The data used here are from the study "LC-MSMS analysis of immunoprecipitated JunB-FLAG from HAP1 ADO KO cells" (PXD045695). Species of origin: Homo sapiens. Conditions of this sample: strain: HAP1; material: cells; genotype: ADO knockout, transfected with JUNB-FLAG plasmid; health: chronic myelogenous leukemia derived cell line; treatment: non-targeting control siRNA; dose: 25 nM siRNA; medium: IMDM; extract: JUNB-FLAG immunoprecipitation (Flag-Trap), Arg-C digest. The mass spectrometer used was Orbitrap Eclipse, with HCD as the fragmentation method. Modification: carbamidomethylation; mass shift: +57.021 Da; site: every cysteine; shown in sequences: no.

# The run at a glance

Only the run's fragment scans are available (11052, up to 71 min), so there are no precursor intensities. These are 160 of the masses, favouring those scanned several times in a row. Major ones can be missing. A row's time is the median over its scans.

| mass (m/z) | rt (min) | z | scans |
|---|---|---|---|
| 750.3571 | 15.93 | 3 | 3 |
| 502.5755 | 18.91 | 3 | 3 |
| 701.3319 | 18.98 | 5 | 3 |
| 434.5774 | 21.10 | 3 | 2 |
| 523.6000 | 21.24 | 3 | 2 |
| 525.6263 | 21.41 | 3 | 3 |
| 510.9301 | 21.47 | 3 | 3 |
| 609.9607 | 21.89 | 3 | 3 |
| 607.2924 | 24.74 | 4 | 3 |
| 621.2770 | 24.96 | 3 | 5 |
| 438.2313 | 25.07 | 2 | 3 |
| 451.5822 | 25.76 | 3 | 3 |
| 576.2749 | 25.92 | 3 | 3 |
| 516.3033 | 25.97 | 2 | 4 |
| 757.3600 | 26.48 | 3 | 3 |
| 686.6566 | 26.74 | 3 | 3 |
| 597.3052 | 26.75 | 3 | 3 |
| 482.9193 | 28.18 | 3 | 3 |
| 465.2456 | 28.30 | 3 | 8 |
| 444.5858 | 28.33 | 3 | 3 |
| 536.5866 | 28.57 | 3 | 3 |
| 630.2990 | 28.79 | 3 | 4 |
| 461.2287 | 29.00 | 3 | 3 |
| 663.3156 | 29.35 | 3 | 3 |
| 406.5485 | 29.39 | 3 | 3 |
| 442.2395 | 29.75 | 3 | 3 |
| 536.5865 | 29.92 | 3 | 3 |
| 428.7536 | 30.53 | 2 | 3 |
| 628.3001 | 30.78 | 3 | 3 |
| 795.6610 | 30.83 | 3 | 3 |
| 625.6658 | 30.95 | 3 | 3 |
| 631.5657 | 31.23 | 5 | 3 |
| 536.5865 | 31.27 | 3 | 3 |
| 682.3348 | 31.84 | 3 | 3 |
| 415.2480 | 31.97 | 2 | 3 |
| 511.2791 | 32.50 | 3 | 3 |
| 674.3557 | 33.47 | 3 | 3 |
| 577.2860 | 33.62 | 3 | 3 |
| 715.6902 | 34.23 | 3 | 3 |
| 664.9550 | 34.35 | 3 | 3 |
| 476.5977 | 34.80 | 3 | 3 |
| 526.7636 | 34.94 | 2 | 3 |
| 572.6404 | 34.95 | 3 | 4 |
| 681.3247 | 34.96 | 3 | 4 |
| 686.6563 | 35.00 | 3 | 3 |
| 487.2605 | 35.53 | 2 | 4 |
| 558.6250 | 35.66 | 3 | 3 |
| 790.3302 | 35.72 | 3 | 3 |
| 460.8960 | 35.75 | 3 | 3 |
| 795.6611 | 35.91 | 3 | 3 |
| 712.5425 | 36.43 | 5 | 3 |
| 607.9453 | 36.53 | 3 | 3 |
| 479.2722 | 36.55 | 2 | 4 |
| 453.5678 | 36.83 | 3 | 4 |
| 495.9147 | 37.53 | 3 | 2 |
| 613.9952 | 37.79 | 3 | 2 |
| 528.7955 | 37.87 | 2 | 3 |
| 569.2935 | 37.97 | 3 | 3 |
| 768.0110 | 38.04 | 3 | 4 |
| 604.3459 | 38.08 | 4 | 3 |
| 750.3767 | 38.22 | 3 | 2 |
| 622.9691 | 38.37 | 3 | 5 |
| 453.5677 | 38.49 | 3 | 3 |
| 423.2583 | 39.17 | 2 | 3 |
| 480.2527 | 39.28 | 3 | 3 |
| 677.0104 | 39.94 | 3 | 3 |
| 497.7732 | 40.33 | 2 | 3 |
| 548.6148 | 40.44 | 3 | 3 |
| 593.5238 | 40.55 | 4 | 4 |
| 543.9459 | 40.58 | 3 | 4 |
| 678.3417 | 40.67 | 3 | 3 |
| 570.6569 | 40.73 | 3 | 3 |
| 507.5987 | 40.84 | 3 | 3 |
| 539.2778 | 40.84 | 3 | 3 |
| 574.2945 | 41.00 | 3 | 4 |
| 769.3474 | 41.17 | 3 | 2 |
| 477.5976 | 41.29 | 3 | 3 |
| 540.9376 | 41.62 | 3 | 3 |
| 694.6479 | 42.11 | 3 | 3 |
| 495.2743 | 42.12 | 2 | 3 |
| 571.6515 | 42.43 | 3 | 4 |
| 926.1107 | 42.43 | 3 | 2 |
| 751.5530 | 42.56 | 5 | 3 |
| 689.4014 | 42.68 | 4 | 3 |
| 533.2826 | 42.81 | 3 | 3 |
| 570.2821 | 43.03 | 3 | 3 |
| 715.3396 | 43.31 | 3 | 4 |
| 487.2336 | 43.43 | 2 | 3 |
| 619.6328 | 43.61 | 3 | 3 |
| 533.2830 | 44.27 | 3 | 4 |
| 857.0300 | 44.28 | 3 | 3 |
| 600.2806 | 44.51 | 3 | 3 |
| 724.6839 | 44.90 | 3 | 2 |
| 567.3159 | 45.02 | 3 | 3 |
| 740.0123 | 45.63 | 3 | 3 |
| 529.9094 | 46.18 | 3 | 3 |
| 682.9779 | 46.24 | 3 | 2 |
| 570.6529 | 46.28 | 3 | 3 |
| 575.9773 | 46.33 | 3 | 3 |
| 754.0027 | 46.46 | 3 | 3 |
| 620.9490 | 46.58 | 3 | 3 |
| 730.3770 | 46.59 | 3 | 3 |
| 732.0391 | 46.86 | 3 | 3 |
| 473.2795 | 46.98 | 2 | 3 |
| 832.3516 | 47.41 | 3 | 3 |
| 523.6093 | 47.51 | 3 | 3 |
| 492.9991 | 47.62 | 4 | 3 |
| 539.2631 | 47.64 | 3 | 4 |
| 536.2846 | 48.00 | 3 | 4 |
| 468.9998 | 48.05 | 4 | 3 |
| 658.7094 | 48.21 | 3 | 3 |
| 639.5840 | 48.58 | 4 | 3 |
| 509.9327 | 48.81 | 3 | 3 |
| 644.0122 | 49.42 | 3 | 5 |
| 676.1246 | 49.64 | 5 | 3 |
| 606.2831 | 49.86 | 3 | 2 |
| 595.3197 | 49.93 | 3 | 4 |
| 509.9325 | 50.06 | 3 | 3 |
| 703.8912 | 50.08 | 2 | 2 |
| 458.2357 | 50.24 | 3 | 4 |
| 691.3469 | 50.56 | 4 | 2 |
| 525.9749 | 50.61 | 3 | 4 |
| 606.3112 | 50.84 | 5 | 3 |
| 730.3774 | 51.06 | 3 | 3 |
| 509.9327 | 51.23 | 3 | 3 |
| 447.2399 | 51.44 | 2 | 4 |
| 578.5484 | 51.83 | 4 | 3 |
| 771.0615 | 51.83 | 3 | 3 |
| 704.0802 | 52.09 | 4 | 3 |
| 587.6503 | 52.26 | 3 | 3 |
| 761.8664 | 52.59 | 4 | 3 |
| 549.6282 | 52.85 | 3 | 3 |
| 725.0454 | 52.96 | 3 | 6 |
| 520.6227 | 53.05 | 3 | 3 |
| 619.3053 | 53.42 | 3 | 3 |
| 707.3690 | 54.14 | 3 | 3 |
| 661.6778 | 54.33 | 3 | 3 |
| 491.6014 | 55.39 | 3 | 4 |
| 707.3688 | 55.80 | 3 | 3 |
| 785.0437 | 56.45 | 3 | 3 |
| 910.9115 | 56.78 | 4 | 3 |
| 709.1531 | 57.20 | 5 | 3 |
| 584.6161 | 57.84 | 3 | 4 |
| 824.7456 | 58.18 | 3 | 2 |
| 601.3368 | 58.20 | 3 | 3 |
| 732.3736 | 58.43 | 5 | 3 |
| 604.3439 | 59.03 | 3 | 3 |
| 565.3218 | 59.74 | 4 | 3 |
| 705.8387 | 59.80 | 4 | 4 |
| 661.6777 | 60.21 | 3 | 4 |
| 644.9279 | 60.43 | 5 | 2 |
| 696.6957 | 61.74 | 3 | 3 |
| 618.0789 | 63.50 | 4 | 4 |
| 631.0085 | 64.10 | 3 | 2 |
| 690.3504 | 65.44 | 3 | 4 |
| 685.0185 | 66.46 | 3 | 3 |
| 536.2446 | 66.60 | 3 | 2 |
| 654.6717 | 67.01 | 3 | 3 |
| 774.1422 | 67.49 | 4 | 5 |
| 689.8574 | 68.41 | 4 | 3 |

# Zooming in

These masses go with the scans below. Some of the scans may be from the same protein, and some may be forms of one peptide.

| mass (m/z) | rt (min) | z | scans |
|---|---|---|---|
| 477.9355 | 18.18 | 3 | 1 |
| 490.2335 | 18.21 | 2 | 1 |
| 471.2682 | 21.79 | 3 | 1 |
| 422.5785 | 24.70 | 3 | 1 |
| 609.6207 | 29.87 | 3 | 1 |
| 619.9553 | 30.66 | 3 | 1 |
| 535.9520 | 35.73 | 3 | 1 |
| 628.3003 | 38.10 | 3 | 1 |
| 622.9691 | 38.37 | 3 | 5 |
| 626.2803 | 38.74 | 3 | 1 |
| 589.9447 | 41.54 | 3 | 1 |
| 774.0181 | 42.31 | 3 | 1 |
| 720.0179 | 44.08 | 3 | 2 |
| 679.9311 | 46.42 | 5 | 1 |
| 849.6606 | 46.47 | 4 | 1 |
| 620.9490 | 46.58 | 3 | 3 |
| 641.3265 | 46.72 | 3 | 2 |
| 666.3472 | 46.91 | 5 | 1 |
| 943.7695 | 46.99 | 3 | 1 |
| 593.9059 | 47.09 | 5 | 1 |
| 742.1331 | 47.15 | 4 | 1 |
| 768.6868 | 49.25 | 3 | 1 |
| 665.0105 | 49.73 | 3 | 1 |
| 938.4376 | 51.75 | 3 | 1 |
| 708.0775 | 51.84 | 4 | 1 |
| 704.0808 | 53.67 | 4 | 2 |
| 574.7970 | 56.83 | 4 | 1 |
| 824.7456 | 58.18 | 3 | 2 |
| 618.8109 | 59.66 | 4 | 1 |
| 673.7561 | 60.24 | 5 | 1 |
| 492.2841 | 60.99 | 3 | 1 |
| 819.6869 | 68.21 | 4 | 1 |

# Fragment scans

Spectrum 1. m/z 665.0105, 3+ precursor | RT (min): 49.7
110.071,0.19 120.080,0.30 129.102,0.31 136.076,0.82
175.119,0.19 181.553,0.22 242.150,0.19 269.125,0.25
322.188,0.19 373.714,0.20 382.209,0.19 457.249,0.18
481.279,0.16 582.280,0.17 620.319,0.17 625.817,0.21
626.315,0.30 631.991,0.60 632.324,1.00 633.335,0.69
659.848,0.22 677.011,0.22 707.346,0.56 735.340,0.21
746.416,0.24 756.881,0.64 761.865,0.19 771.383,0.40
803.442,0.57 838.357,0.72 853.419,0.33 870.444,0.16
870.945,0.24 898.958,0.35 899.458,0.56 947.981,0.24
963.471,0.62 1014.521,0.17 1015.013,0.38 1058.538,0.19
Identified fragments: 175.119 y(1), 633.335 y(6), 746.416 y(7), 373.714 y(7)++, 803.442 y(8), 963.471 y(9), 625.817 y(12)++, 707.346 y(13)++, 756.881 y(14)++, 870.444 y(16)++, 898.958 y(17)++, 631.991 y(18)+++, 481.279 b(5), 1058.538 y(10)-H2O, 899.458 b(9)-H2O, 269.125 internal-PGN, 382.209 internal-PGNI, 136.076 Imm-Y, 626.315 y(12)++ 13C, 632.324 y(18)+++ 13C, 870.945 y(16)++ 13C
Peptide matches:
  VPGNIVYSSLCGLGSEKGR	0.99
Protein: BCL-6 corepressor (BCOR, Q6W2J9)

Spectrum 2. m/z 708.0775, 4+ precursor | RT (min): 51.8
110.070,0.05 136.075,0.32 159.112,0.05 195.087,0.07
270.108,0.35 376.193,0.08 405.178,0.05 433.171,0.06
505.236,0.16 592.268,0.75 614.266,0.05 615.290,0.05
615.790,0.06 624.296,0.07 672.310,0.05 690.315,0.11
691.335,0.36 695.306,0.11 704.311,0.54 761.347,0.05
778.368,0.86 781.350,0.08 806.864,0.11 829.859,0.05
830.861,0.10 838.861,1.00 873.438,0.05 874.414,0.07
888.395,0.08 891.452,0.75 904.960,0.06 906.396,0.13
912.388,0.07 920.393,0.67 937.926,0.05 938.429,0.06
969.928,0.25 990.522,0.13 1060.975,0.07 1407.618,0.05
Identified fragments: 376.193 y(3), 505.236 y(4), 592.268 y(5), 691.335 y(6), 778.368 y(7), 891.452 y(8), 990.522 y(9), 195.087 b(2), 624.296 b(11)++, 1407.618 b(12), 704.311 b(12)++, 781.350 b(14)++, 838.861 b(15)++, 920.393 b(16)++, 969.928 b(17)++, 761.347 y(7)-NH3, 873.438 y(8)-H2O, 615.290 b(11)-H2O++, 695.306 b(12)-H2O++, 829.859 b(15)-H2O++, 1060.975 b(19)-H2O++, 270.108 internal-PGD, 433.171 internal-PGDY, 110.070 Imm-H, 136.075 Imm-Y, 615.790 b(11)-H2O++ 13C
Peptide matches:
  HGM[Oxidation]FLVRDSSTCPGDYVLSVSENSR	0.99
Protein: Crk-like protein (CRKL, P46109)

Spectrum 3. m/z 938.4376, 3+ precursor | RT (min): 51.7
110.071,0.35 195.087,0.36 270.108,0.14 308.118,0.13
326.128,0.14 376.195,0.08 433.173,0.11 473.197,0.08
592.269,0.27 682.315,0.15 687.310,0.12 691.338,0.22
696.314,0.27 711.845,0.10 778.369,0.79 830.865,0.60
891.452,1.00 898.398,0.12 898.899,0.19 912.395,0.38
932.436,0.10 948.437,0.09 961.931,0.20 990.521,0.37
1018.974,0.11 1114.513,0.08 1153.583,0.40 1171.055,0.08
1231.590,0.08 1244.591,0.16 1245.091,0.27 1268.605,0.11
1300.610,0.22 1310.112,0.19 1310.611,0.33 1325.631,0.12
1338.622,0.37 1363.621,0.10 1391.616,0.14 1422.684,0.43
Against scan 2, this peptide measures about 15.99 Da lighter. Shared peaks include that scan's b(2), y(3), y(5), y(6), y(7), y(8) and y(9). Shifted by that mass, divided by the ion's charge: that scan's b(12) to 1391.616, b(12)++ to 696.314, b(15)++ to 830.865, b(16)++ to 912.395, b(17)++ to 961.931.
Identified fragments: 376.195 y(3), 592.269 y(5), 691.338 y(6), 778.369 y(7), 891.452 y(8), 990.521 y(9), 1153.583 y(10), 1268.605 y(11), 1325.631 y(12), 1422.684 y(13), 711.845 y(13)++, 1114.513 y(20)++, 1171.055 y(21)++, 1244.591 y(22)++, 1310.112 y(23)++, 1338.622 y(24)++, 195.087 b(2), 326.128 b(3), 473.197 b(4), 1231.590 b(11), 1391.616 b(12), 696.314 b(12)++, 830.865 b(15)++, 912.395 b(16)++, 961.931 b(17)++, 308.118 b(3)-H2O, 687.310 b(12)-H2O++, 1363.621 a(12), 932.436 precursor-H2O+++, 270.108 internal-PGD, 433.173 internal-PGDY, 110.071 Imm-H, 1245.091 y(22)++ 13C, 1310.611 y(23)++ 13C
Peptide matches:
  HGMFLVRDSSTCPGDYVLSVSENSR	0.99
Protein: Crk-like protein (CRKL, P46109)

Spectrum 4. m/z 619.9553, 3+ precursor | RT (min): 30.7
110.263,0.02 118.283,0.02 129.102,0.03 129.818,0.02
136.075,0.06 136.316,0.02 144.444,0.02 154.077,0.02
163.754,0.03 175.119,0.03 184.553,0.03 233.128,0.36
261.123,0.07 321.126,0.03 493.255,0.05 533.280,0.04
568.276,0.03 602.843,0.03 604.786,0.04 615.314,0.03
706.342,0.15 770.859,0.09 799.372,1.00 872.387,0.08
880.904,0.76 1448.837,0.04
Identified fragments: 175.119 y(1), 493.255 y(4), 568.276 y(9)++, 706.342 y(11)++, 770.859 y(12)++, 799.372 y(13)++, 880.904 y(14)++, 261.123 b(2), 872.387 y(14)-NH3++, 233.128 a(2), 136.075 Imm-Y
Peptide matches:
  PYGEFERQQTEGNFR	0.99
Protein: Transcription elongation factor A protein-like 7 (TCEAL7, Q9BRU2)

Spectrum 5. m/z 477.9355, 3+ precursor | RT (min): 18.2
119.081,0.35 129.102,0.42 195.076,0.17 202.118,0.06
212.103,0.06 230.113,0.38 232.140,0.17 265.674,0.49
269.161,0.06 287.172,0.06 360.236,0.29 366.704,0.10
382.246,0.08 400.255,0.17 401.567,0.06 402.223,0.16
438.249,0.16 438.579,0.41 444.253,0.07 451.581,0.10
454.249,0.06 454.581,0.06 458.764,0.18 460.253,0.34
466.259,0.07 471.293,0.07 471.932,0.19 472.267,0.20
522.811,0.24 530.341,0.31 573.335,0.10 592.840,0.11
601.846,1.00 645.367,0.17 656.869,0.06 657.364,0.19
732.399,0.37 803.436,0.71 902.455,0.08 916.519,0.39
Identified fragments: 232.140 y(2), 360.236 y(3), 530.341 y(5), 265.674 y(5)++, 645.367 y(6), 732.399 y(7), 366.704 y(7)++, 803.436 y(8), 402.223 y(8)++, 916.519 y(9), 458.764 y(9)++, 522.811 y(10)++, 573.335 y(11)++, 601.846 y(12)++, 401.567 y(12)+++, 444.253 y(13)+++, 230.113 b(2), 902.455 b(9), 592.840 y(12)-H2O++, 656.869 y(13)-H2O++, 657.364 y(13)-NH3++, 212.103 b(2)-H2O, 202.118 a(2), 471.932 precursor-H2O+++, 269.161 internal-GTK-H2O, 287.172 internal-GTK, 400.255 internal-GTKI, 472.267 precursor-H2O+++ 13C
Peptide matches:
  TQGTKIASDGLKGR	0.99
Protein: Small ribosomal subunit protein eS1 (RPS3A, P61247)

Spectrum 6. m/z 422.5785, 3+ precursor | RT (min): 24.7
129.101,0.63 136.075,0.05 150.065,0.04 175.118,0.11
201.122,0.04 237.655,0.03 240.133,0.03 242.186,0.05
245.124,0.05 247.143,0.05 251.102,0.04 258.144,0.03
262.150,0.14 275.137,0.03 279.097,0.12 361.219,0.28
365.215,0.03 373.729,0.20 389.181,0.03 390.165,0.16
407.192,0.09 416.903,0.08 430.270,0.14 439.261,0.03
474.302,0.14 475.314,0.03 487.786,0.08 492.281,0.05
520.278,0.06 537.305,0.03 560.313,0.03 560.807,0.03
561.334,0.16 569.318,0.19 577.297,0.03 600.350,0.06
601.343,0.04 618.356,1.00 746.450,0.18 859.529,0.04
Identified fragments: 175.118 y(1), 262.150 y(2), 361.219 y(3), 474.302 y(4), 237.655 y(4)++, 561.334 y(5), 618.356 y(6), 746.450 y(7), 373.729 y(7)++, 859.529 y(8), 430.270 y(8)++, 487.786 y(9)++, 569.318 y(10)++, 407.192 b(3), 520.278 b(4), 245.124 y(2)-NH3, 600.350 y(6)-H2O, 365.215 y(7)-NH3++, 560.313 y(10)-H2O++, 560.807 y(10)-NH3++, 275.137 b(2)-NH3, 389.181 b(3)-H2O, 390.165 b(3)-NH3, 537.305 b(10)-H2O++, 492.281 a(4), 416.903 precursor-NH3+++, 201.122 internal-SL, 240.133 internal-GSL-H2O, 242.186 internal-LK, 251.102 internal-YD-CO, 258.144 internal-GSL, 279.097 internal-YD, 136.075 Imm-Y
Peptide matches:
  KYDLKGSLVSR	0.99
Protein: Phosphatidylinositol 5-phosphate 4-kinase type-2 gamma (PIP4K2C, Q8TBX8)

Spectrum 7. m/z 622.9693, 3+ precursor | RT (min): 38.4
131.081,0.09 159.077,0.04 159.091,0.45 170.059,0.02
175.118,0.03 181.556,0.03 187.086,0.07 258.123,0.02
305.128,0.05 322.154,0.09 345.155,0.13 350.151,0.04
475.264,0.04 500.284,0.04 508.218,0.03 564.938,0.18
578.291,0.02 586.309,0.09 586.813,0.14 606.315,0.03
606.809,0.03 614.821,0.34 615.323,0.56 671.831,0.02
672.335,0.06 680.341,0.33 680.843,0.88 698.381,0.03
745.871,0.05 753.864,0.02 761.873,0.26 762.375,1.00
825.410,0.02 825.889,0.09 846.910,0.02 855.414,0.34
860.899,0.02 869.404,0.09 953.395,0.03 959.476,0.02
Identified fragments: 175.118 y(1), 475.264 y(4), 586.309 y(10)++, 614.821 y(11)++, 680.341 y(12)++, 761.873 y(13)++, 159.077 b(2), 345.155 b(3), 508.218 b(4), 606.315 y(11)-NH3++, 671.831 y(12)-NH3++, 131.081 a(2), 159.091 Imm-W
Peptide matches:
  SAWYMGPVSRQEAQTR	0.90
Protein: Crk-like protein (CRKL, P46109)

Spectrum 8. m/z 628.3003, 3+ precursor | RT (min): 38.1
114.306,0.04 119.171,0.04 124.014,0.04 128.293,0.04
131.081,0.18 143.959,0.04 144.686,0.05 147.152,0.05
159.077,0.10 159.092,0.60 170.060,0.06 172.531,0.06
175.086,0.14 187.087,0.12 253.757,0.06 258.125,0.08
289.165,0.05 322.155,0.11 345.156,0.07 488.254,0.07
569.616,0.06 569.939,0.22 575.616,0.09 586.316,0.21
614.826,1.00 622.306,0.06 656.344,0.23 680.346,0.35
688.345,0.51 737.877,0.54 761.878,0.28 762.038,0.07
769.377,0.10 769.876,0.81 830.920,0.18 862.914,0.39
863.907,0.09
Compared with scan 7, the neutral mass is about 15.99 Da heavier. Recurring here: that scan's b(2), b(3), y(10)++ and y(11)++. Moved by the same mass, divided by the ion's charge: scan 7's y(12)++ to 688.345, y(13)++ to 769.876.
Identified fragments: 488.254 y(8)++, 586.316 y(10)++, 614.826 y(11)++, 688.345 y(12)++, 769.876 y(13)++, 862.914 y(14)++, 575.616 y(14)+++, 159.077 b(2), 345.156 b(3), 656.344 y(12)-CH4SO++, 737.877 y(13)-CH4SO++, 830.920 y(14)-CH4SO++, 131.081 a(2), 258.125 internal-AW, 159.092 Imm-W
Peptide matches:
  SAWYM[Oxidation]GPVSRQEAQTR	0.90
Protein: Crk-like protein (CRKL, P46109)

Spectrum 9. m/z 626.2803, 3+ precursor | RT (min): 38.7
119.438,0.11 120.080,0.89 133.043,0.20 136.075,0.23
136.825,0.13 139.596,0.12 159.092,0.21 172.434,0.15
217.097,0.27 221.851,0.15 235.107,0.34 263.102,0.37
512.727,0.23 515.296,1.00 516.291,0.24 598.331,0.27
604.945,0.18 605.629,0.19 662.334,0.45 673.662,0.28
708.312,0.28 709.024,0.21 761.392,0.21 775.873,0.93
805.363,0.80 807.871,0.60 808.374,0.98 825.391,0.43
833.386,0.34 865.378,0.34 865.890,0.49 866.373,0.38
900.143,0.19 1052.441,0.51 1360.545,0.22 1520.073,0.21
Identified fragments: 515.296 y(5), 662.334 y(6), 825.391 y(7), 807.871 y(14)++, 865.378 y(15)++, 263.102 b(2), 866.373 b(8), 1052.441 b(9), 598.331 y(6)-CH4SO, 761.392 y(7)-CH4SO, 808.374 y(7)-NH3, 775.873 y(14)-CH4SO++, 833.386 y(15)-CH4SO++, 235.107 a(2), 604.945 precursor-CH4SO+++, 120.080 Imm-F, 136.075 Imm-Y, 159.092 Imm-W
Peptide matches:
  FDSSDRSAWYM[Oxidation]GPVSR	0.90
Protein: Crk-like protein (CRKL, P46109)

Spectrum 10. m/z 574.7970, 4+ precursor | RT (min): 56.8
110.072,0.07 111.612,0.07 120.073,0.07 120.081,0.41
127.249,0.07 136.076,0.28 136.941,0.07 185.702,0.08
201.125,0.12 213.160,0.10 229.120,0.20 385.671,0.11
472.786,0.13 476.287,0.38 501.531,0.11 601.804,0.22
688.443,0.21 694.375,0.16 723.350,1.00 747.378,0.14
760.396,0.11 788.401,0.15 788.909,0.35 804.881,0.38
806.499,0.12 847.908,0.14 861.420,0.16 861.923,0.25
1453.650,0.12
Identified fragments: 476.287 y(4), 688.443 y(6), 601.804 b(10)++, 723.350 b(12)++, 804.881 b(13)++, 861.420 b(14)++, 201.125 internal-SL, 213.160 internal-LV, 229.120 internal-ID, 120.081 Imm-F, 136.076 Imm-Y, 861.923 b(14)++ 13C
Peptide matches:
  NLRDRFGIDDQDYLVSLTR	0.90
Protein: Phosphatidylinositol 5-phosphate 4-kinase type-2 gamma (PIP4K2C, Q8TBX8)

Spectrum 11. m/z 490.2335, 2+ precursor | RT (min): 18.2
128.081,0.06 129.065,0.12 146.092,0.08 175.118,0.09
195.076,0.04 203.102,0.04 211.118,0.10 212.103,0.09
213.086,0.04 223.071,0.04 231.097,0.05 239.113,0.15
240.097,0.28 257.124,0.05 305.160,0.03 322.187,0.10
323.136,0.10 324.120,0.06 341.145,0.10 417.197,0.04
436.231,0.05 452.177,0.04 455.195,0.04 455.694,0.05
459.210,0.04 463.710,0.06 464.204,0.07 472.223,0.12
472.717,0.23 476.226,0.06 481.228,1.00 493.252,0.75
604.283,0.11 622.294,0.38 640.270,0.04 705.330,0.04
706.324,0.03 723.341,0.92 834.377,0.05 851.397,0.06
Identified fragments: 175.118 y(1), 322.187 y(2), 436.231 y(3), 493.252 y(4), 622.294 y(5), 723.341 y(6), 851.397 y(7), 257.124 b(2), 305.160 y(2)-NH3, 476.226 y(4)-NH3, 604.283 y(5)-H2O, 705.330 y(6)-H2O, 834.377 y(7)-NH3, 417.197 y(7)-H2O++, 239.113 b(2)-H2O, 240.097 b(2)-NH3, 341.145 b(3)-NH3, 640.270 b(6)-H2O, 481.228 precursor-H2O++, 203.102 internal-TE-CO, 213.086 internal-TE-H2O, 231.097 internal-TE
Peptide matches:
  QQTEGNFR	0.99
Protein: Transcription elongation factor A protein-like 7 (TCEAL7, Q9BRU2)

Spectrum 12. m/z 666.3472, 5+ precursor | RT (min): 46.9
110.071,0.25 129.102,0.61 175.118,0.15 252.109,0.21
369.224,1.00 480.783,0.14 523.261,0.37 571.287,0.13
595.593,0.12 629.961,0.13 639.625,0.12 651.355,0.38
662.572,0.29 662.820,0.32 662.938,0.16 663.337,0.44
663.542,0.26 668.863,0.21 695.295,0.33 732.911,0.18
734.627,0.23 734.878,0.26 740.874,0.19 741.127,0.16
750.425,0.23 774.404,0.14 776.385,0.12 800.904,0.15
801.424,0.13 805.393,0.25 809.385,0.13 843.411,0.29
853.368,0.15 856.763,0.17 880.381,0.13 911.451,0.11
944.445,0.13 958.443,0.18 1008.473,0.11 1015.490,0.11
Identified fragments: 175.118 y(1), 369.224 y(3), 571.287 y(5), 809.385 y(7), 740.874 b(12)-NH3++, 662.938 precursor-NH3^5, 110.071 Imm-H
Peptide matches:
  KTYPTVKICNYEGPAKIEVDLVTHSDPPR	0.60
Protein: Nuclear factor NF-kappa-B p100 subunit (NFKB2, Q00653), if the peptide is right

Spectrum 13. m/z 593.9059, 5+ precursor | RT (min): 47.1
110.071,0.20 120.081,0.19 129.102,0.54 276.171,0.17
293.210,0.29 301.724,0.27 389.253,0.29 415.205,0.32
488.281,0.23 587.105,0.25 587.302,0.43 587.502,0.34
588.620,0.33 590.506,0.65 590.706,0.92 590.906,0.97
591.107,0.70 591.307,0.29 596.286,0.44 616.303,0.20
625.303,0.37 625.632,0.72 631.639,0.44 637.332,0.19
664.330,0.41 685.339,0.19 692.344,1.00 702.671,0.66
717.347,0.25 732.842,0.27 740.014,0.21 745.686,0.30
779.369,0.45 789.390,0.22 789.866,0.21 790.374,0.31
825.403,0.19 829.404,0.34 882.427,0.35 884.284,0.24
Identified fragments: 389.253 y(3), 692.344 y(6), 829.404 y(7), 415.205 y(7)++, 596.286 y(10)++, 732.842 y(12)++, 789.866 y(13)++, 882.427 y(15)++, 588.620 y(15)+++, 664.330 y(17)+++, 702.671 y(18)+++, 745.686 y(19)+++, 779.369 y(20)+++, 276.171 b(2), 488.281 b(8)++, 590.506 precursor-NH3^5, 110.071 Imm-H, 120.081 Imm-F, 590.706 precursor-NH3^5 13C, 590.906 precursor-NH3^5 13C2, 591.107 precursor-NH3^5 13C3, 790.374 y(13)++ 13C
Peptide matches:
  KFKLITEDVQGKNCLTNFHGMDLTR	0.99
Protein: Small ribosomal subunit protein eS1 (RPS3A, P61247)

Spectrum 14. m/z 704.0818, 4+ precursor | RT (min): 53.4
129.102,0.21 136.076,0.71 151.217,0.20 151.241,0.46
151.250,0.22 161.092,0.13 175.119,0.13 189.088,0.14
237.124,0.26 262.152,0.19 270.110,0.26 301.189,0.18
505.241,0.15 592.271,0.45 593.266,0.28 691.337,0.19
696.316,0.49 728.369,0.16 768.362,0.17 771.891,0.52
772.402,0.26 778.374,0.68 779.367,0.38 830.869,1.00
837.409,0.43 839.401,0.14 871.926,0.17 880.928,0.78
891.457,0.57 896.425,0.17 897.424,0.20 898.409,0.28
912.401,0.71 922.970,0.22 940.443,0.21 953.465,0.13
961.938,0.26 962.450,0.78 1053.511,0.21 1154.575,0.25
The same neutral mass as scan 3, at another charge, but 2 min later. Recurring here: scan 3's b(12)++, b(15)++, b(16)++, b(17)++, y(5), y(6), y(7) and y(8).
Identified fragments: 175.119 y(1), 262.152 y(2), 505.241 y(4), 592.271 y(5), 691.337 y(6), 778.374 y(7), 891.457 y(8), 696.316 b(12)++, 830.869 b(15)++, 912.401 b(16)++, 961.938 b(17)++, 161.092 internal-ST-CO, 189.088 internal-ST, 270.110 internal-PGD, 136.076 Imm-Y
Peptide matches:
  HGMFLVRDSSTCPGDYVLSVSENSR	0.90
Protein: Crk-like protein (CRKL, P46109)

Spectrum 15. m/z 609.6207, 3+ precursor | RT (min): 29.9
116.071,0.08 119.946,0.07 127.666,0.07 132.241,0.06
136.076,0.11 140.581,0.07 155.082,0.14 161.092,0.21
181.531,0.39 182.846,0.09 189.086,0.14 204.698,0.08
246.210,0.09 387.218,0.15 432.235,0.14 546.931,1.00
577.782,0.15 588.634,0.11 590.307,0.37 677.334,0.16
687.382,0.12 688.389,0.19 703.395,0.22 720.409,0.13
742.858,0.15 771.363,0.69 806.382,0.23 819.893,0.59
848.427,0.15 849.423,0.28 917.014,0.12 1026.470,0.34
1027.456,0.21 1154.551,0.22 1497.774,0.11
Identified fragments: 432.235 y(3), 590.307 y(5), 806.382 y(7), 1026.470 y(9), 1154.551 y(10), 577.782 y(10)++, 677.334 y(12)++, 742.858 y(13)++, 771.363 y(14)++, 819.893 y(15)++, 546.931 y(15)+++, 189.086 b(2), 161.092 a(2), 155.082 internal-PG, 136.076 Imm-Y
Peptide matches:
  TSPGMAQKGYSESAWAR	0.99
Protein: Microtubule cross-linking factor 1 (MTCL1, Q9Y4B5)

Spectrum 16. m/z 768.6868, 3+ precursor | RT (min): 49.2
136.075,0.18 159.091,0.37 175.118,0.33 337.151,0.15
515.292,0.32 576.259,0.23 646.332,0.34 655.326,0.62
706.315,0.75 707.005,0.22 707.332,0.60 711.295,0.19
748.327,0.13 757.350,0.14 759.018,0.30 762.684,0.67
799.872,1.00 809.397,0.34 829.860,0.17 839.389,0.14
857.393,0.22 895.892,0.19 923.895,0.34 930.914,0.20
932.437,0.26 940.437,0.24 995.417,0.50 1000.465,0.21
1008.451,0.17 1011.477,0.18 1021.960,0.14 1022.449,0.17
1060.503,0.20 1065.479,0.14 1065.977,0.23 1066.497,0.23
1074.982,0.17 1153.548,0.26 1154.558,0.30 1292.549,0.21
Identified fragments: 175.118 y(1), 515.292 y(5), 646.332 y(6), 809.397 y(7), 1066.497 y(9), 1153.548 y(10), 655.326 y(11)++, 799.872 y(14)++, 857.393 y(15)++, 930.914 y(16)++, 706.315 b(6), 995.417 b(9), 576.259 b(10)++, 748.327 b(13)++, 829.860 b(14)++, 923.895 b(16)++, 1021.960 b(18)++, 1065.479 b(19)++, 1000.465 y(17)-NH3++, 1292.549 b(12)-NH3, 762.684 precursor-H2O+++, 136.075 Imm-Y, 159.091 Imm-W, 1065.977 b(19)++ 13C, 1154.558 y(10) 13C
Peptide matches:
  [Acetyl]-SSARFDSSDRSAWYMGPVSR	0.99
Protein: Crk-like protein (CRKL, P46109)

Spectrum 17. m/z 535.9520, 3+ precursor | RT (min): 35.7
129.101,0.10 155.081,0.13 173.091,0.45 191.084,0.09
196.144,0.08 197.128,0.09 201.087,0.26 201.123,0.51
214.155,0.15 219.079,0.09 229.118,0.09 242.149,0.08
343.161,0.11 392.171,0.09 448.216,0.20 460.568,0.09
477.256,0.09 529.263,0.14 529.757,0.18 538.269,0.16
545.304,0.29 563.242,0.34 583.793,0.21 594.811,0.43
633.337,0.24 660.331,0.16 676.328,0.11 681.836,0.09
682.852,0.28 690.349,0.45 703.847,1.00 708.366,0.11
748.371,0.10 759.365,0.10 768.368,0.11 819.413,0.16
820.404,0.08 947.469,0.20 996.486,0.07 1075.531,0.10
Identified fragments: 545.304 y(5), 708.366 y(6), 996.486 y(8), 682.852 y(12)++, 242.149 b(2), 690.349 y(6)-H2O, 214.155 a(2)
Peptide matches:
  QLPSLACKYPVSSR	0.90
Protein: Lamina-associated polypeptide 2, isoform alpha (TMPO, P42166)
Apparently also in the isolation window: AESMLQQADKLGCR (3+, m/z 536.26): 201.087 b(2), 392.171 y(3), 748.371 y(6), 819.413 y(7), 947.469 y(8), 1075.531 y(9)

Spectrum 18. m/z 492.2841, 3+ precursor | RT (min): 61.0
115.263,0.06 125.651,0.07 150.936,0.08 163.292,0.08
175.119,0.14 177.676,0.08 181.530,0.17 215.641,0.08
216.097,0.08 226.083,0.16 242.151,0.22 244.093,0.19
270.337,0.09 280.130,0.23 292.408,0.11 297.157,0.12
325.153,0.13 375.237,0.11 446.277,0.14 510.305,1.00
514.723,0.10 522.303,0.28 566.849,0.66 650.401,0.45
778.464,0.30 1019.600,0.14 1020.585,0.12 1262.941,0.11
Identified fragments: 175.119 y(1), 375.237 y(3), 522.303 y(4), 650.401 y(5), 778.464 y(6), 446.277 y(7)++, 1019.600 y(9), 510.305 y(9)++, 566.849 y(10)++, 244.093 b(2), 226.083 b(2)-H2O, 325.153 b(3)-H2O, 216.097 a(2), 242.151 internal-LQ
Peptide matches:
  ENVLGALQKFSLR	0.99
Protein: LisH domain-containing protein ARMC9 (ARMC9, Q7Z3E5)

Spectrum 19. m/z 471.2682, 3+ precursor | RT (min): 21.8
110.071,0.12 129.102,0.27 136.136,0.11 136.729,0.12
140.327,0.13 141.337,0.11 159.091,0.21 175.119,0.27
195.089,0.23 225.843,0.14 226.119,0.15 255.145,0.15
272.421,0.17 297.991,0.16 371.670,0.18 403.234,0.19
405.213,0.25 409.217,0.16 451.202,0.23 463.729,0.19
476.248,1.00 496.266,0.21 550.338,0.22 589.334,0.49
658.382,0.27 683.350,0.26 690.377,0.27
Identified fragments: no assignments
Peptide matches: unidentified

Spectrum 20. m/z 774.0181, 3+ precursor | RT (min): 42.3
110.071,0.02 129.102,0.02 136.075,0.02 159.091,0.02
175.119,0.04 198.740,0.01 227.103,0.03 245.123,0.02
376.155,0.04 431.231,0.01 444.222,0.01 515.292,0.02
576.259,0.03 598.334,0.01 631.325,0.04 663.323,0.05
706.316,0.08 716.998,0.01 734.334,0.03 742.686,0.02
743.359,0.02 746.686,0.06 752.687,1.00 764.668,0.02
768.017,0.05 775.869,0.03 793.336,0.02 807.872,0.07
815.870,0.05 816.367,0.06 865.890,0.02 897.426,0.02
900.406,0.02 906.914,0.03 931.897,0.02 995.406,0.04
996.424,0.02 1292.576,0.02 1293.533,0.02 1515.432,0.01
Relative to scan 16, this peptide measures about 15.99 Da heavier. The peaks in common include scan 16's b(6), b(9), b(10)++, y(1) and y(5). Shifted by that mass, divided by the ion's charge: that scan's b(16)++ to 931.897, y(11)++ to 663.323, y(14)++ to 807.872.
Identified fragments: 175.119 y(1), 515.292 y(5), 663.323 y(11)++, 807.872 y(14)++, 444.222 b(4), 706.316 b(6), 793.336 b(7), 995.406 b(9), 576.259 b(10)++, 931.897 b(16)++, 245.123 y(2)-NH3, 598.334 y(6)-CH4SO, 631.325 y(11)-CH4SO++, 775.869 y(14)-CH4SO++, 752.687 precursor-CH4SO+++, 768.017 precursor-H2O+++, 136.075 Imm-Y, 159.091 Imm-W
Peptide matches:
  [Acetyl]-SSARFDSSDRSAWYM[Oxidation]GPVSR	0.90
Protein: Crk-like protein (CRKL, P46109)

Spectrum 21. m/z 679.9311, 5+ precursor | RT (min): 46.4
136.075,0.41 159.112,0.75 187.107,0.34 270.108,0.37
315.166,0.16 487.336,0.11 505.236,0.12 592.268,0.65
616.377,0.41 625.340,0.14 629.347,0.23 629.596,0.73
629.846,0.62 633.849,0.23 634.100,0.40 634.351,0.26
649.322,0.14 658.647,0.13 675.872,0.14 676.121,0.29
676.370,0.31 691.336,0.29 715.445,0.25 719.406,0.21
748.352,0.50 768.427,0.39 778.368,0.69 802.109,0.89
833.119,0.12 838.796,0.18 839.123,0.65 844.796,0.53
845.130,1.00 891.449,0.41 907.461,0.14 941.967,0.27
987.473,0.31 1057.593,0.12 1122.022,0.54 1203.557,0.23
Compared with scan 14, the neutral mass is about 582.32 Da heavier. Shared peaks include that scan's y(4), y(5), y(6), y(7) and y(8). Shifted by that mass, divided by the ion's charge: scan 14's b(12)++ to 987.473 (b(17)++ here), b(15)++ to 1122.022 (b(20)++ here), b(16)++ to 1203.557 (b(21)++ here).
Identified fragments: 505.236 y(4), 592.268 y(5), 691.336 y(6), 778.368 y(7), 891.449 y(8), 907.461 b(16)++, 987.473 b(17)++, 658.647 b(17)+++, 1122.022 b(20)++, 748.352 b(20)+++, 1203.557 b(21)++, 625.340 b(11)-H2O++, 270.108 internal-PGD, 136.075 Imm-Y
Peptide matches:
  LQGQRHGMFLVRDSSTCPGDYVLSVSENSR	0.90
Protein: Crk-like protein (CRKL, P46109)

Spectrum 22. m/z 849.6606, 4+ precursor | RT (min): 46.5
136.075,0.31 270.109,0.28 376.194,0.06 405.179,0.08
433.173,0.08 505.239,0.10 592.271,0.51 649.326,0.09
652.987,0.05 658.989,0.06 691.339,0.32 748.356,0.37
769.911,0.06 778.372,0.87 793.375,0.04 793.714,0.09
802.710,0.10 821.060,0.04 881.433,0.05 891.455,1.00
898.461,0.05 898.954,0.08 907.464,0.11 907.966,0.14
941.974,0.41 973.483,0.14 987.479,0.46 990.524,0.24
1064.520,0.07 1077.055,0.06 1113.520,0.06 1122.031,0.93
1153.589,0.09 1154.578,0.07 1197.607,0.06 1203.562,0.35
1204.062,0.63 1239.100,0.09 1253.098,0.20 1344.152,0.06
Same neutral mass as scan 21, at another charge and at about the same time. Shared peaks include that scan's b(20)++, b(20)+++, b(21)++, y(4), y(5), y(6), y(7) and y(8).
Identified fragments: 376.194 y(3), 505.239 y(4), 592.271 y(5), 691.339 y(6), 778.372 y(7), 891.455 y(8), 990.524 y(9), 1153.589 y(10), 769.911 b(13)++, 907.464 b(16)++, 987.479 b(17)++, 1064.520 b(19)++, 1122.031 b(20)++, 748.356 b(20)+++, 1203.562 b(21)++, 802.710 b(21)+++, 1253.098 b(22)++, 898.461 b(16)-H2O++, 898.954 b(16)-NH3++, 1113.520 b(20)-NH3++, 1344.152 b(24)-H2O++, 270.109 internal-PGD, 433.173 internal-PGDY, 136.075 Imm-Y, 907.966 b(16)++ 13C, 1204.062 b(21)++ 13C
Peptide matches:
  LQGQRHGMFLVRDSSTCPGDYVLSVSENSR	0.90
Protein: Crk-like protein (CRKL, P46109)

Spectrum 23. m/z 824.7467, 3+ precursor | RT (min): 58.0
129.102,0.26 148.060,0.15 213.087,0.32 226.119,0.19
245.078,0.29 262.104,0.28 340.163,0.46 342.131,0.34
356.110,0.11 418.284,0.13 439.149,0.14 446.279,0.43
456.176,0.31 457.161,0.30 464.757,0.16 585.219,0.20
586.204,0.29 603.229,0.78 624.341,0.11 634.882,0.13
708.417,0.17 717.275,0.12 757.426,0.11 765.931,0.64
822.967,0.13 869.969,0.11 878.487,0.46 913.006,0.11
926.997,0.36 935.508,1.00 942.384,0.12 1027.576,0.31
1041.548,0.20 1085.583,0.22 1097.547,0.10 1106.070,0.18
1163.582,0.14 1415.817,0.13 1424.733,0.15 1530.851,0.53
Identified fragments: 148.060 y(1), 262.104 y(2), 603.229 y(5), 717.275 y(6), 942.384 y(8), 446.279 b(4), 464.757 b(8)++, 1027.576 b(9), 634.882 b(11)++, 1415.817 b(12), 708.417 b(12)++, 1530.851 b(13), 765.931 b(13)++, 878.487 b(15)++, 935.508 b(16)++, 1041.548 b(18)++, 1106.070 b(19)++, 245.078 y(2)-NH3, 585.219 y(5)-H2O, 586.204 y(5)-NH3, 869.969 b(15)-NH3++, 926.997 b(16)-NH3++, 1097.547 b(19)-NH3++, 418.284 a(4), 213.087 internal-DP, 226.119 internal-PQ, 340.163 internal-PQN, 342.131 internal-PDE, 456.176 internal-NPDE
Peptide matches:
  KGLFPFTHVKIFDPQNPDENE	0.99
Protein: Crk-like protein (CRKL, P46109)

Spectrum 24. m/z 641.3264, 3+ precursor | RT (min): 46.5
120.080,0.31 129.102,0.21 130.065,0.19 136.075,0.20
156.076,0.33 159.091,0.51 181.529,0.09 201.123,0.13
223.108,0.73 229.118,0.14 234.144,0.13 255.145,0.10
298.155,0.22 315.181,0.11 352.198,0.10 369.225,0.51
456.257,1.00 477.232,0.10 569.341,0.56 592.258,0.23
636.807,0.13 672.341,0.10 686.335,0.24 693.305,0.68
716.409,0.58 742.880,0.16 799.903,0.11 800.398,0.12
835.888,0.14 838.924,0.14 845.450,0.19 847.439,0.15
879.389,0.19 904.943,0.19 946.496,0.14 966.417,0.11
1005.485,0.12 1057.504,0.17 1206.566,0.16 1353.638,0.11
Identified fragments: 369.225 y(3), 456.257 y(4), 569.341 y(5), 716.409 y(6), 845.450 y(7), 946.496 y(8), 904.943 y(15)++, 229.118 b(2), 847.439 b(7), 1206.566 b(10), 1353.638 b(11), 255.145 y(2)-NH3, 352.198 y(3)-NH3, 838.924 y(14)-NH3++, 201.123 a(2), 477.232 internal-EFLS, 120.080 Imm-F
Peptide matches:
  IDQSKFQETEFLSPPR	0.99
Protein: Lamina-associated polypeptide 2, isoform alpha (TMPO, P42166)

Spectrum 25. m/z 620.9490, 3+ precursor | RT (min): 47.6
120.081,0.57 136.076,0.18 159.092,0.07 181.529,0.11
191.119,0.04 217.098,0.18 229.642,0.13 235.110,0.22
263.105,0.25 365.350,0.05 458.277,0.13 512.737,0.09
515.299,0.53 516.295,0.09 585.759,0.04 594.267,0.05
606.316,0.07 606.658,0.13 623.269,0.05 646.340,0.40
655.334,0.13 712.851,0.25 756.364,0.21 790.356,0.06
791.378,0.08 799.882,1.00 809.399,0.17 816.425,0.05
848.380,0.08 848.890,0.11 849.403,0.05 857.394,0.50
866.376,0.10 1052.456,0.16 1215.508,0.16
Compared with scan 9, this peptide measures about 15.99 Da lighter. The peaks in common include that scan's b(2), b(8), b(9) and y(5). Shifted by that mass, divided by the ion's charge: that scan's y(6) to 646.340, y(7) to 809.399, y(14)++ to 799.882, y(15)++ to 857.394.
Identified fragments: 458.277 y(4), 229.642 y(4)++, 515.299 y(5), 646.340 y(6), 809.399 y(7), 655.334 y(11)++, 712.851 y(12)++, 756.364 y(13)++, 799.882 y(14)++, 857.394 y(15)++, 263.105 b(2), 866.376 b(8), 1052.456 b(9), 1215.508 b(10), 235.110 a(2), 120.081 Imm-F, 136.076 Imm-Y, 159.092 Imm-W
Peptide matches:
  FDSSDRSAWYMGPVSR	0.99
Protein: Crk-like protein (CRKL, P46109)

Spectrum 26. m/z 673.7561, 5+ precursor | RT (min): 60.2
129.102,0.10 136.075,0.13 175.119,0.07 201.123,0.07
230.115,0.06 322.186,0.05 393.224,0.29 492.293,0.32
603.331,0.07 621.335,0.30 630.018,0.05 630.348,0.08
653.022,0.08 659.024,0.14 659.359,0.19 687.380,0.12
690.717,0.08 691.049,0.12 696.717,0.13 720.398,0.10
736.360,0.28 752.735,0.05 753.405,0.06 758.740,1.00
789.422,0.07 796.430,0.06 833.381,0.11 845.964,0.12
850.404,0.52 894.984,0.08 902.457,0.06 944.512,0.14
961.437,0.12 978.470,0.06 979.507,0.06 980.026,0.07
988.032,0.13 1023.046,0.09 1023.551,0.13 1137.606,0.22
Identified fragments: 175.119 y(1), 322.186 y(2), 393.224 y(3), 492.293 y(4), 621.335 y(5), 736.360 y(6), 850.404 y(7), 978.470 y(8), 230.115 b(2), 902.457 b(9), 894.984 b(17)++, 944.512 b(18)++, 630.018 b(18)+++, 988.032 b(19)++, 659.024 b(19)+++, 696.717 b(20)+++, 720.398 b(21)+++, 1137.606 b(22)++, 758.740 b(22)+++, 796.430 b(23)+++, 833.381 y(7)-NH3, 961.437 y(8)-NH3, 201.123 internal-SL, 630.348 b(18)+++ 13C, 659.359 b(19)+++ 13C
Peptide matches:
  TQGTKIASDGLKGRVFEVSLADLQNDEVAFR	0.99
Protein: Small ribosomal subunit protein eS1 (RPS3A, P61247)

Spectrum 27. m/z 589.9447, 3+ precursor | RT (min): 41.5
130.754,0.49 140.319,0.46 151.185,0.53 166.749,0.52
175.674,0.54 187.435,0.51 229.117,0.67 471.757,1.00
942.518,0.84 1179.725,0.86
Identified fragments: 942.518 y(8), 471.757 y(8)++, 229.117 b(2)
Peptide matches:
  LDEDSEHPPMILRTD	0.60
Protein: WD repeat domain phosphoinositide-interacting protein 2 (WIPI2, Q9Y4P8), if the peptide is right

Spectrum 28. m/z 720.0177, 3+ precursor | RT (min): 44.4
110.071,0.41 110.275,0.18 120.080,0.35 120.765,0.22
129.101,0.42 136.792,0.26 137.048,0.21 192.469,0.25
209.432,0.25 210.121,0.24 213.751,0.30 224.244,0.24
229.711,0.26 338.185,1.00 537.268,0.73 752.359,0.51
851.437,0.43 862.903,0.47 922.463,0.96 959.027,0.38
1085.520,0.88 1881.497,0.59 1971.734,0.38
Identified fragments: 338.185 y(2), 752.359 y(6), 851.437 y(7), 922.463 y(8), 1085.520 y(9), 862.903 y(15)++, 537.268 b(10)++, 110.071 Imm-H, 120.080 Imm-F
Peptide matches:
  ASFKGCTALHYAVLADDYR	0.90
Protein: Mitochondrial disaggregase (CLPB, Q9H078)

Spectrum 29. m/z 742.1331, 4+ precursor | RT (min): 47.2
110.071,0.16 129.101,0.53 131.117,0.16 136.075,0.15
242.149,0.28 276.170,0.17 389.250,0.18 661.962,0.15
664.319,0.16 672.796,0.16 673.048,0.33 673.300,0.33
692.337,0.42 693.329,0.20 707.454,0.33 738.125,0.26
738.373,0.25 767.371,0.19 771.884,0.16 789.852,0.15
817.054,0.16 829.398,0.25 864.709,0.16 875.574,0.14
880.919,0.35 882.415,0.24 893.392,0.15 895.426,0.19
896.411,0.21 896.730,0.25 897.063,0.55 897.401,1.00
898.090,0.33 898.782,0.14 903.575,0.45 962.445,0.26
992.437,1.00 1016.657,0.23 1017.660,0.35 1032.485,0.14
Same neutral mass as scan 13, in a different charge state and at about the same time. The peaks in common include scan 13's b(2), y(3), y(6), y(7), y(13)++, y(15)++ and y(17)+++.
Identified fragments: 389.250 y(3), 692.337 y(6), 829.398 y(7), 789.852 y(13)++, 882.415 y(15)++, 664.319 y(17)+++, 817.054 y(21)+++, 276.170 b(2), 110.071 Imm-H
Peptide matches:
  KFKLITEDVQGKNCLTNFHGMDLTR	0.90
Protein: Small ribosomal subunit protein eS1 (RPS3A, P61247)

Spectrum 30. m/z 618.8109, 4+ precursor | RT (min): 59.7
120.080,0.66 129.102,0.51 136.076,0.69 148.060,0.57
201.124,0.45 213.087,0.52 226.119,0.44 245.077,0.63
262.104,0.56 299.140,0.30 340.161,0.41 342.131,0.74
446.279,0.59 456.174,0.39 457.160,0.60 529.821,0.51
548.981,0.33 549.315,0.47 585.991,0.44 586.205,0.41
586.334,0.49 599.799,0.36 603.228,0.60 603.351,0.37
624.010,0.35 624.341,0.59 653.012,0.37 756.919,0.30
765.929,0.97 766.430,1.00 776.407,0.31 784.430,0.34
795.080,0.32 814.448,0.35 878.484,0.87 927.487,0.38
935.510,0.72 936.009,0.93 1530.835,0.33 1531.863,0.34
The same neutral mass as scan 23, in a different charge state, but 2 min later. Shared peaks include that scan's b(4), b(13), b(13)++, b(15)++, b(16)++, y(1), y(2) and y(5).
Identified fragments: 148.060 y(1), 262.104 y(2), 603.228 y(5), 446.279 b(4), 1530.835 b(13), 765.929 b(13)++, 814.448 b(14)++, 878.484 b(15)++, 585.991 b(15)+++, 935.510 b(16)++, 624.010 b(16)+++, 245.077 y(2)-NH3, 586.205 y(5)-NH3, 756.919 b(13)-H2O++, 213.087 internal-DP, 226.119 internal-PQ, 340.161 internal-PQN, 342.131 internal-PDE, 456.174 internal-NPDE, 120.080 Imm-F, 624.341 b(16)+++ 13C, 766.430 b(13)++ 13C, 936.009 b(16)++ 13C
Peptide matches:
  KGLFPFTHVKIFDPQNPDENE	0.90
Protein: Crk-like protein (CRKL, P46109)

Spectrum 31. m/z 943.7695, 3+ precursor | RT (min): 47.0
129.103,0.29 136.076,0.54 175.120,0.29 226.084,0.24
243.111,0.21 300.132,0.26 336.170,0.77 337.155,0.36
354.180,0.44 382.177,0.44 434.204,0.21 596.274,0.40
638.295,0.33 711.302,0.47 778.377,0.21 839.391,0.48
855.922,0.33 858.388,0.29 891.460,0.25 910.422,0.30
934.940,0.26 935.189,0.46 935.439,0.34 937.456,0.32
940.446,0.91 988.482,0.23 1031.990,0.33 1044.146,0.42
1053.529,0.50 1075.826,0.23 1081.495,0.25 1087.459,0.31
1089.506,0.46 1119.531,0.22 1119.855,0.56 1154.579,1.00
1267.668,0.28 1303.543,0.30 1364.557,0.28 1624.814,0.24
Relative to scan 14, the neutral mass is about 15.99 Da heavier. Shared peaks include that scan's y(1), y(7) and y(8).
Identified fragments: 175.120 y(1), 778.377 y(7), 891.460 y(8), 1119.531 b(20)++, 136.076 Imm-Y
Peptide matches:
  HGM[Oxidation]FLVRDSSTCPGDYVLSVSENSR	0.60
Protein: Crk-like protein (CRKL, P46109), if the peptide is right

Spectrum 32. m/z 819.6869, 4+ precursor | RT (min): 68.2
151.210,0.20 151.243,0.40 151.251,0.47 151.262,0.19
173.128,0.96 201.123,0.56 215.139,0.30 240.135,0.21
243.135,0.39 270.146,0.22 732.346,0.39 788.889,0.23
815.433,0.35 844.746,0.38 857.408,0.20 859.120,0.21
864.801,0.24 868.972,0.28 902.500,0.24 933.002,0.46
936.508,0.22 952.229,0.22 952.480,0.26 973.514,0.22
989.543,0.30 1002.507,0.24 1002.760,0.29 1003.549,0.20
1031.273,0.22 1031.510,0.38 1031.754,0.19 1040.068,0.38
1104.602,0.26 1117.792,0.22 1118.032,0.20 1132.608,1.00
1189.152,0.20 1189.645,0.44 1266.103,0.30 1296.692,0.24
Identified fragments: 868.972 y(14)++, 933.002 y(15)++, 989.543 y(16)++, 1040.068 y(17)++, 1132.608 y(19)++, 1189.152 y(20)++, 1296.692 y(22)++, 864.801 y(22)+++, 902.500 y(23)+++, 270.146 b(3), 815.433 precursor-NH3++++, 240.135 internal-PAA, 1189.645 y(20)++ 13C
Peptide matches:
  TPAAETLSQLGQTLQSLKTRLENLEQYSR	0.90
Protein: Neuronal pentraxin-1 (NPTX1, Q15818)

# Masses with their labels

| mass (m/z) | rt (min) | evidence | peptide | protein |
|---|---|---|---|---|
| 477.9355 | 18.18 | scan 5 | TQGTKIASDGLKGR | RPS3A |
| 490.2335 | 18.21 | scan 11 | QQTEGNFR | TCEAL7 |
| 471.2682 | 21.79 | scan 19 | unknown | - |
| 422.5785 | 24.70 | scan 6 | KYDLKGSLVSR | PIP4K2C |
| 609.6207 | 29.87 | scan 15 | TSPGMAQKGYSESAWAR | MTCL1 |
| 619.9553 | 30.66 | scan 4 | PYGEFERQQTEGNFR | TCEAL7 |
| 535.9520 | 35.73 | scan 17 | QLPSLACKYPVSSR | TMPO |
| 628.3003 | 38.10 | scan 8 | SAWYM[Oxidation]GPVSRQEAQTR | CRKL |
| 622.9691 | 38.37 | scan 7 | SAWYMGPVSRQEAQTR | CRKL |
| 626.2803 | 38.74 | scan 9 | FDSSDRSAWYM[Oxidation]GPVSR | CRKL |
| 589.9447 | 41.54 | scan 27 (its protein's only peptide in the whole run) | LDEDSEHPPMILRTD (uncertain) | WIPI2, if the peptide is right (rests on one peptide) |
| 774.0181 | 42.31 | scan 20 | [Acetyl]-SSARFDSSDRSAWYM[Oxidation]GPVSR | CRKL |
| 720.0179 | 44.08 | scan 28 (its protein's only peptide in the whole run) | ASFKGCTALHYAVLADDYR | CLPB (rests on one peptide) |
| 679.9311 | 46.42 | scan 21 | LQGQRHGMFLVRDSSTCPGDYVLSVSENSR | CRKL |
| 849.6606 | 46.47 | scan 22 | LQGQRHGMFLVRDSSTCPGDYVLSVSENSR | CRKL |
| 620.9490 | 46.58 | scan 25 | FDSSDRSAWYMGPVSR | CRKL |
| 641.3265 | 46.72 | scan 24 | IDQSKFQETEFLSPPR | TMPO |
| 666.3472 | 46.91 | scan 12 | KTYPTVKICNYEGPAKIEVDLVTHSDPPR (uncertain) | NFKB2, if the peptide is right |
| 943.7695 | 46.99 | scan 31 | HGM[Oxidation]FLVRDSSTCPGDYVLSVSENSR (uncertain) | CRKL, if the peptide is right |
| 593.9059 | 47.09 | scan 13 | KFKLITEDVQGKNCLTNFHGMDLTR | RPS3A |
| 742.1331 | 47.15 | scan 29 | KFKLITEDVQGKNCLTNFHGMDLTR | RPS3A |
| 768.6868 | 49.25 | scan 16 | [Acetyl]-SSARFDSSDRSAWYMGPVSR | CRKL |
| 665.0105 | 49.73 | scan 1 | VPGNIVYSSLCGLGSEKGR | BCOR |
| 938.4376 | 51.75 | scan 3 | HGMFLVRDSSTCPGDYVLSVSENSR | CRKL |
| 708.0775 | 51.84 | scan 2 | HGM[Oxidation]FLVRDSSTCPGDYVLSVSENSR | CRKL |
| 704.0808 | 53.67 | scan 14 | HGMFLVRDSSTCPGDYVLSVSENSR | CRKL |
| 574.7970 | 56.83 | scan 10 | NLRDRFGIDDQDYLVSLTR | PIP4K2C |
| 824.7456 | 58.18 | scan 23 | KGLFPFTHVKIFDPQNPDENE | CRKL |
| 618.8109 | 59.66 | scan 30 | KGLFPFTHVKIFDPQNPDENE | CRKL |
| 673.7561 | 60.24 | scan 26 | TQGTKIASDGLKGRVFEVSLADLQNDEVAFR | RPS3A |
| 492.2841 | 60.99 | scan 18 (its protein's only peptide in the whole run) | ENVLGALQKFSLR | ARMC9 (rests on one peptide) |
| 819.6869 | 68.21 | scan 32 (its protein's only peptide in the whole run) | TPAAETLSQLGQTLQSLKTRLENLEQYSR | NPTX1 (rests on one peptide) |

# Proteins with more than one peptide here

- Scans 2, 3, 7, 8, 9, 14, 16, 20, 21, 22, 23, 25 and 30: 6 peptides of Crk-like protein (CRKL, P46109). These scans cover residues 2-57 and 283-303 of its 303 residues. Scan 31 may belong here too.
- Scans 4 and 11: 2 peptides of Transcription elongation factor A protein-like 7 (TCEAL7, Q9BRU2). These scans cover residues 24-38 of its 100 residues.
- Scans 5, 13, 26 and 29: 3 peptides of Small ribosomal subunit protein eS1 (RPS3A, P61247). These scans cover residues 52-107 of its 264 residues.
- Scans 6 and 10: 2 peptides of Phosphatidylinositol 5-phosphate 4-kinase type-2 gamma (PIP4K2C, Q8TBX8). These scans cover residues 110-128 and 216-226 of its 421 residues.
- Scans 17 and 24: 2 peptides of Lamina-associated polypeptide 2, isoform alpha (TMPO, P42166). These scans cover residues 412-427 and 512-525 of its 694 residues.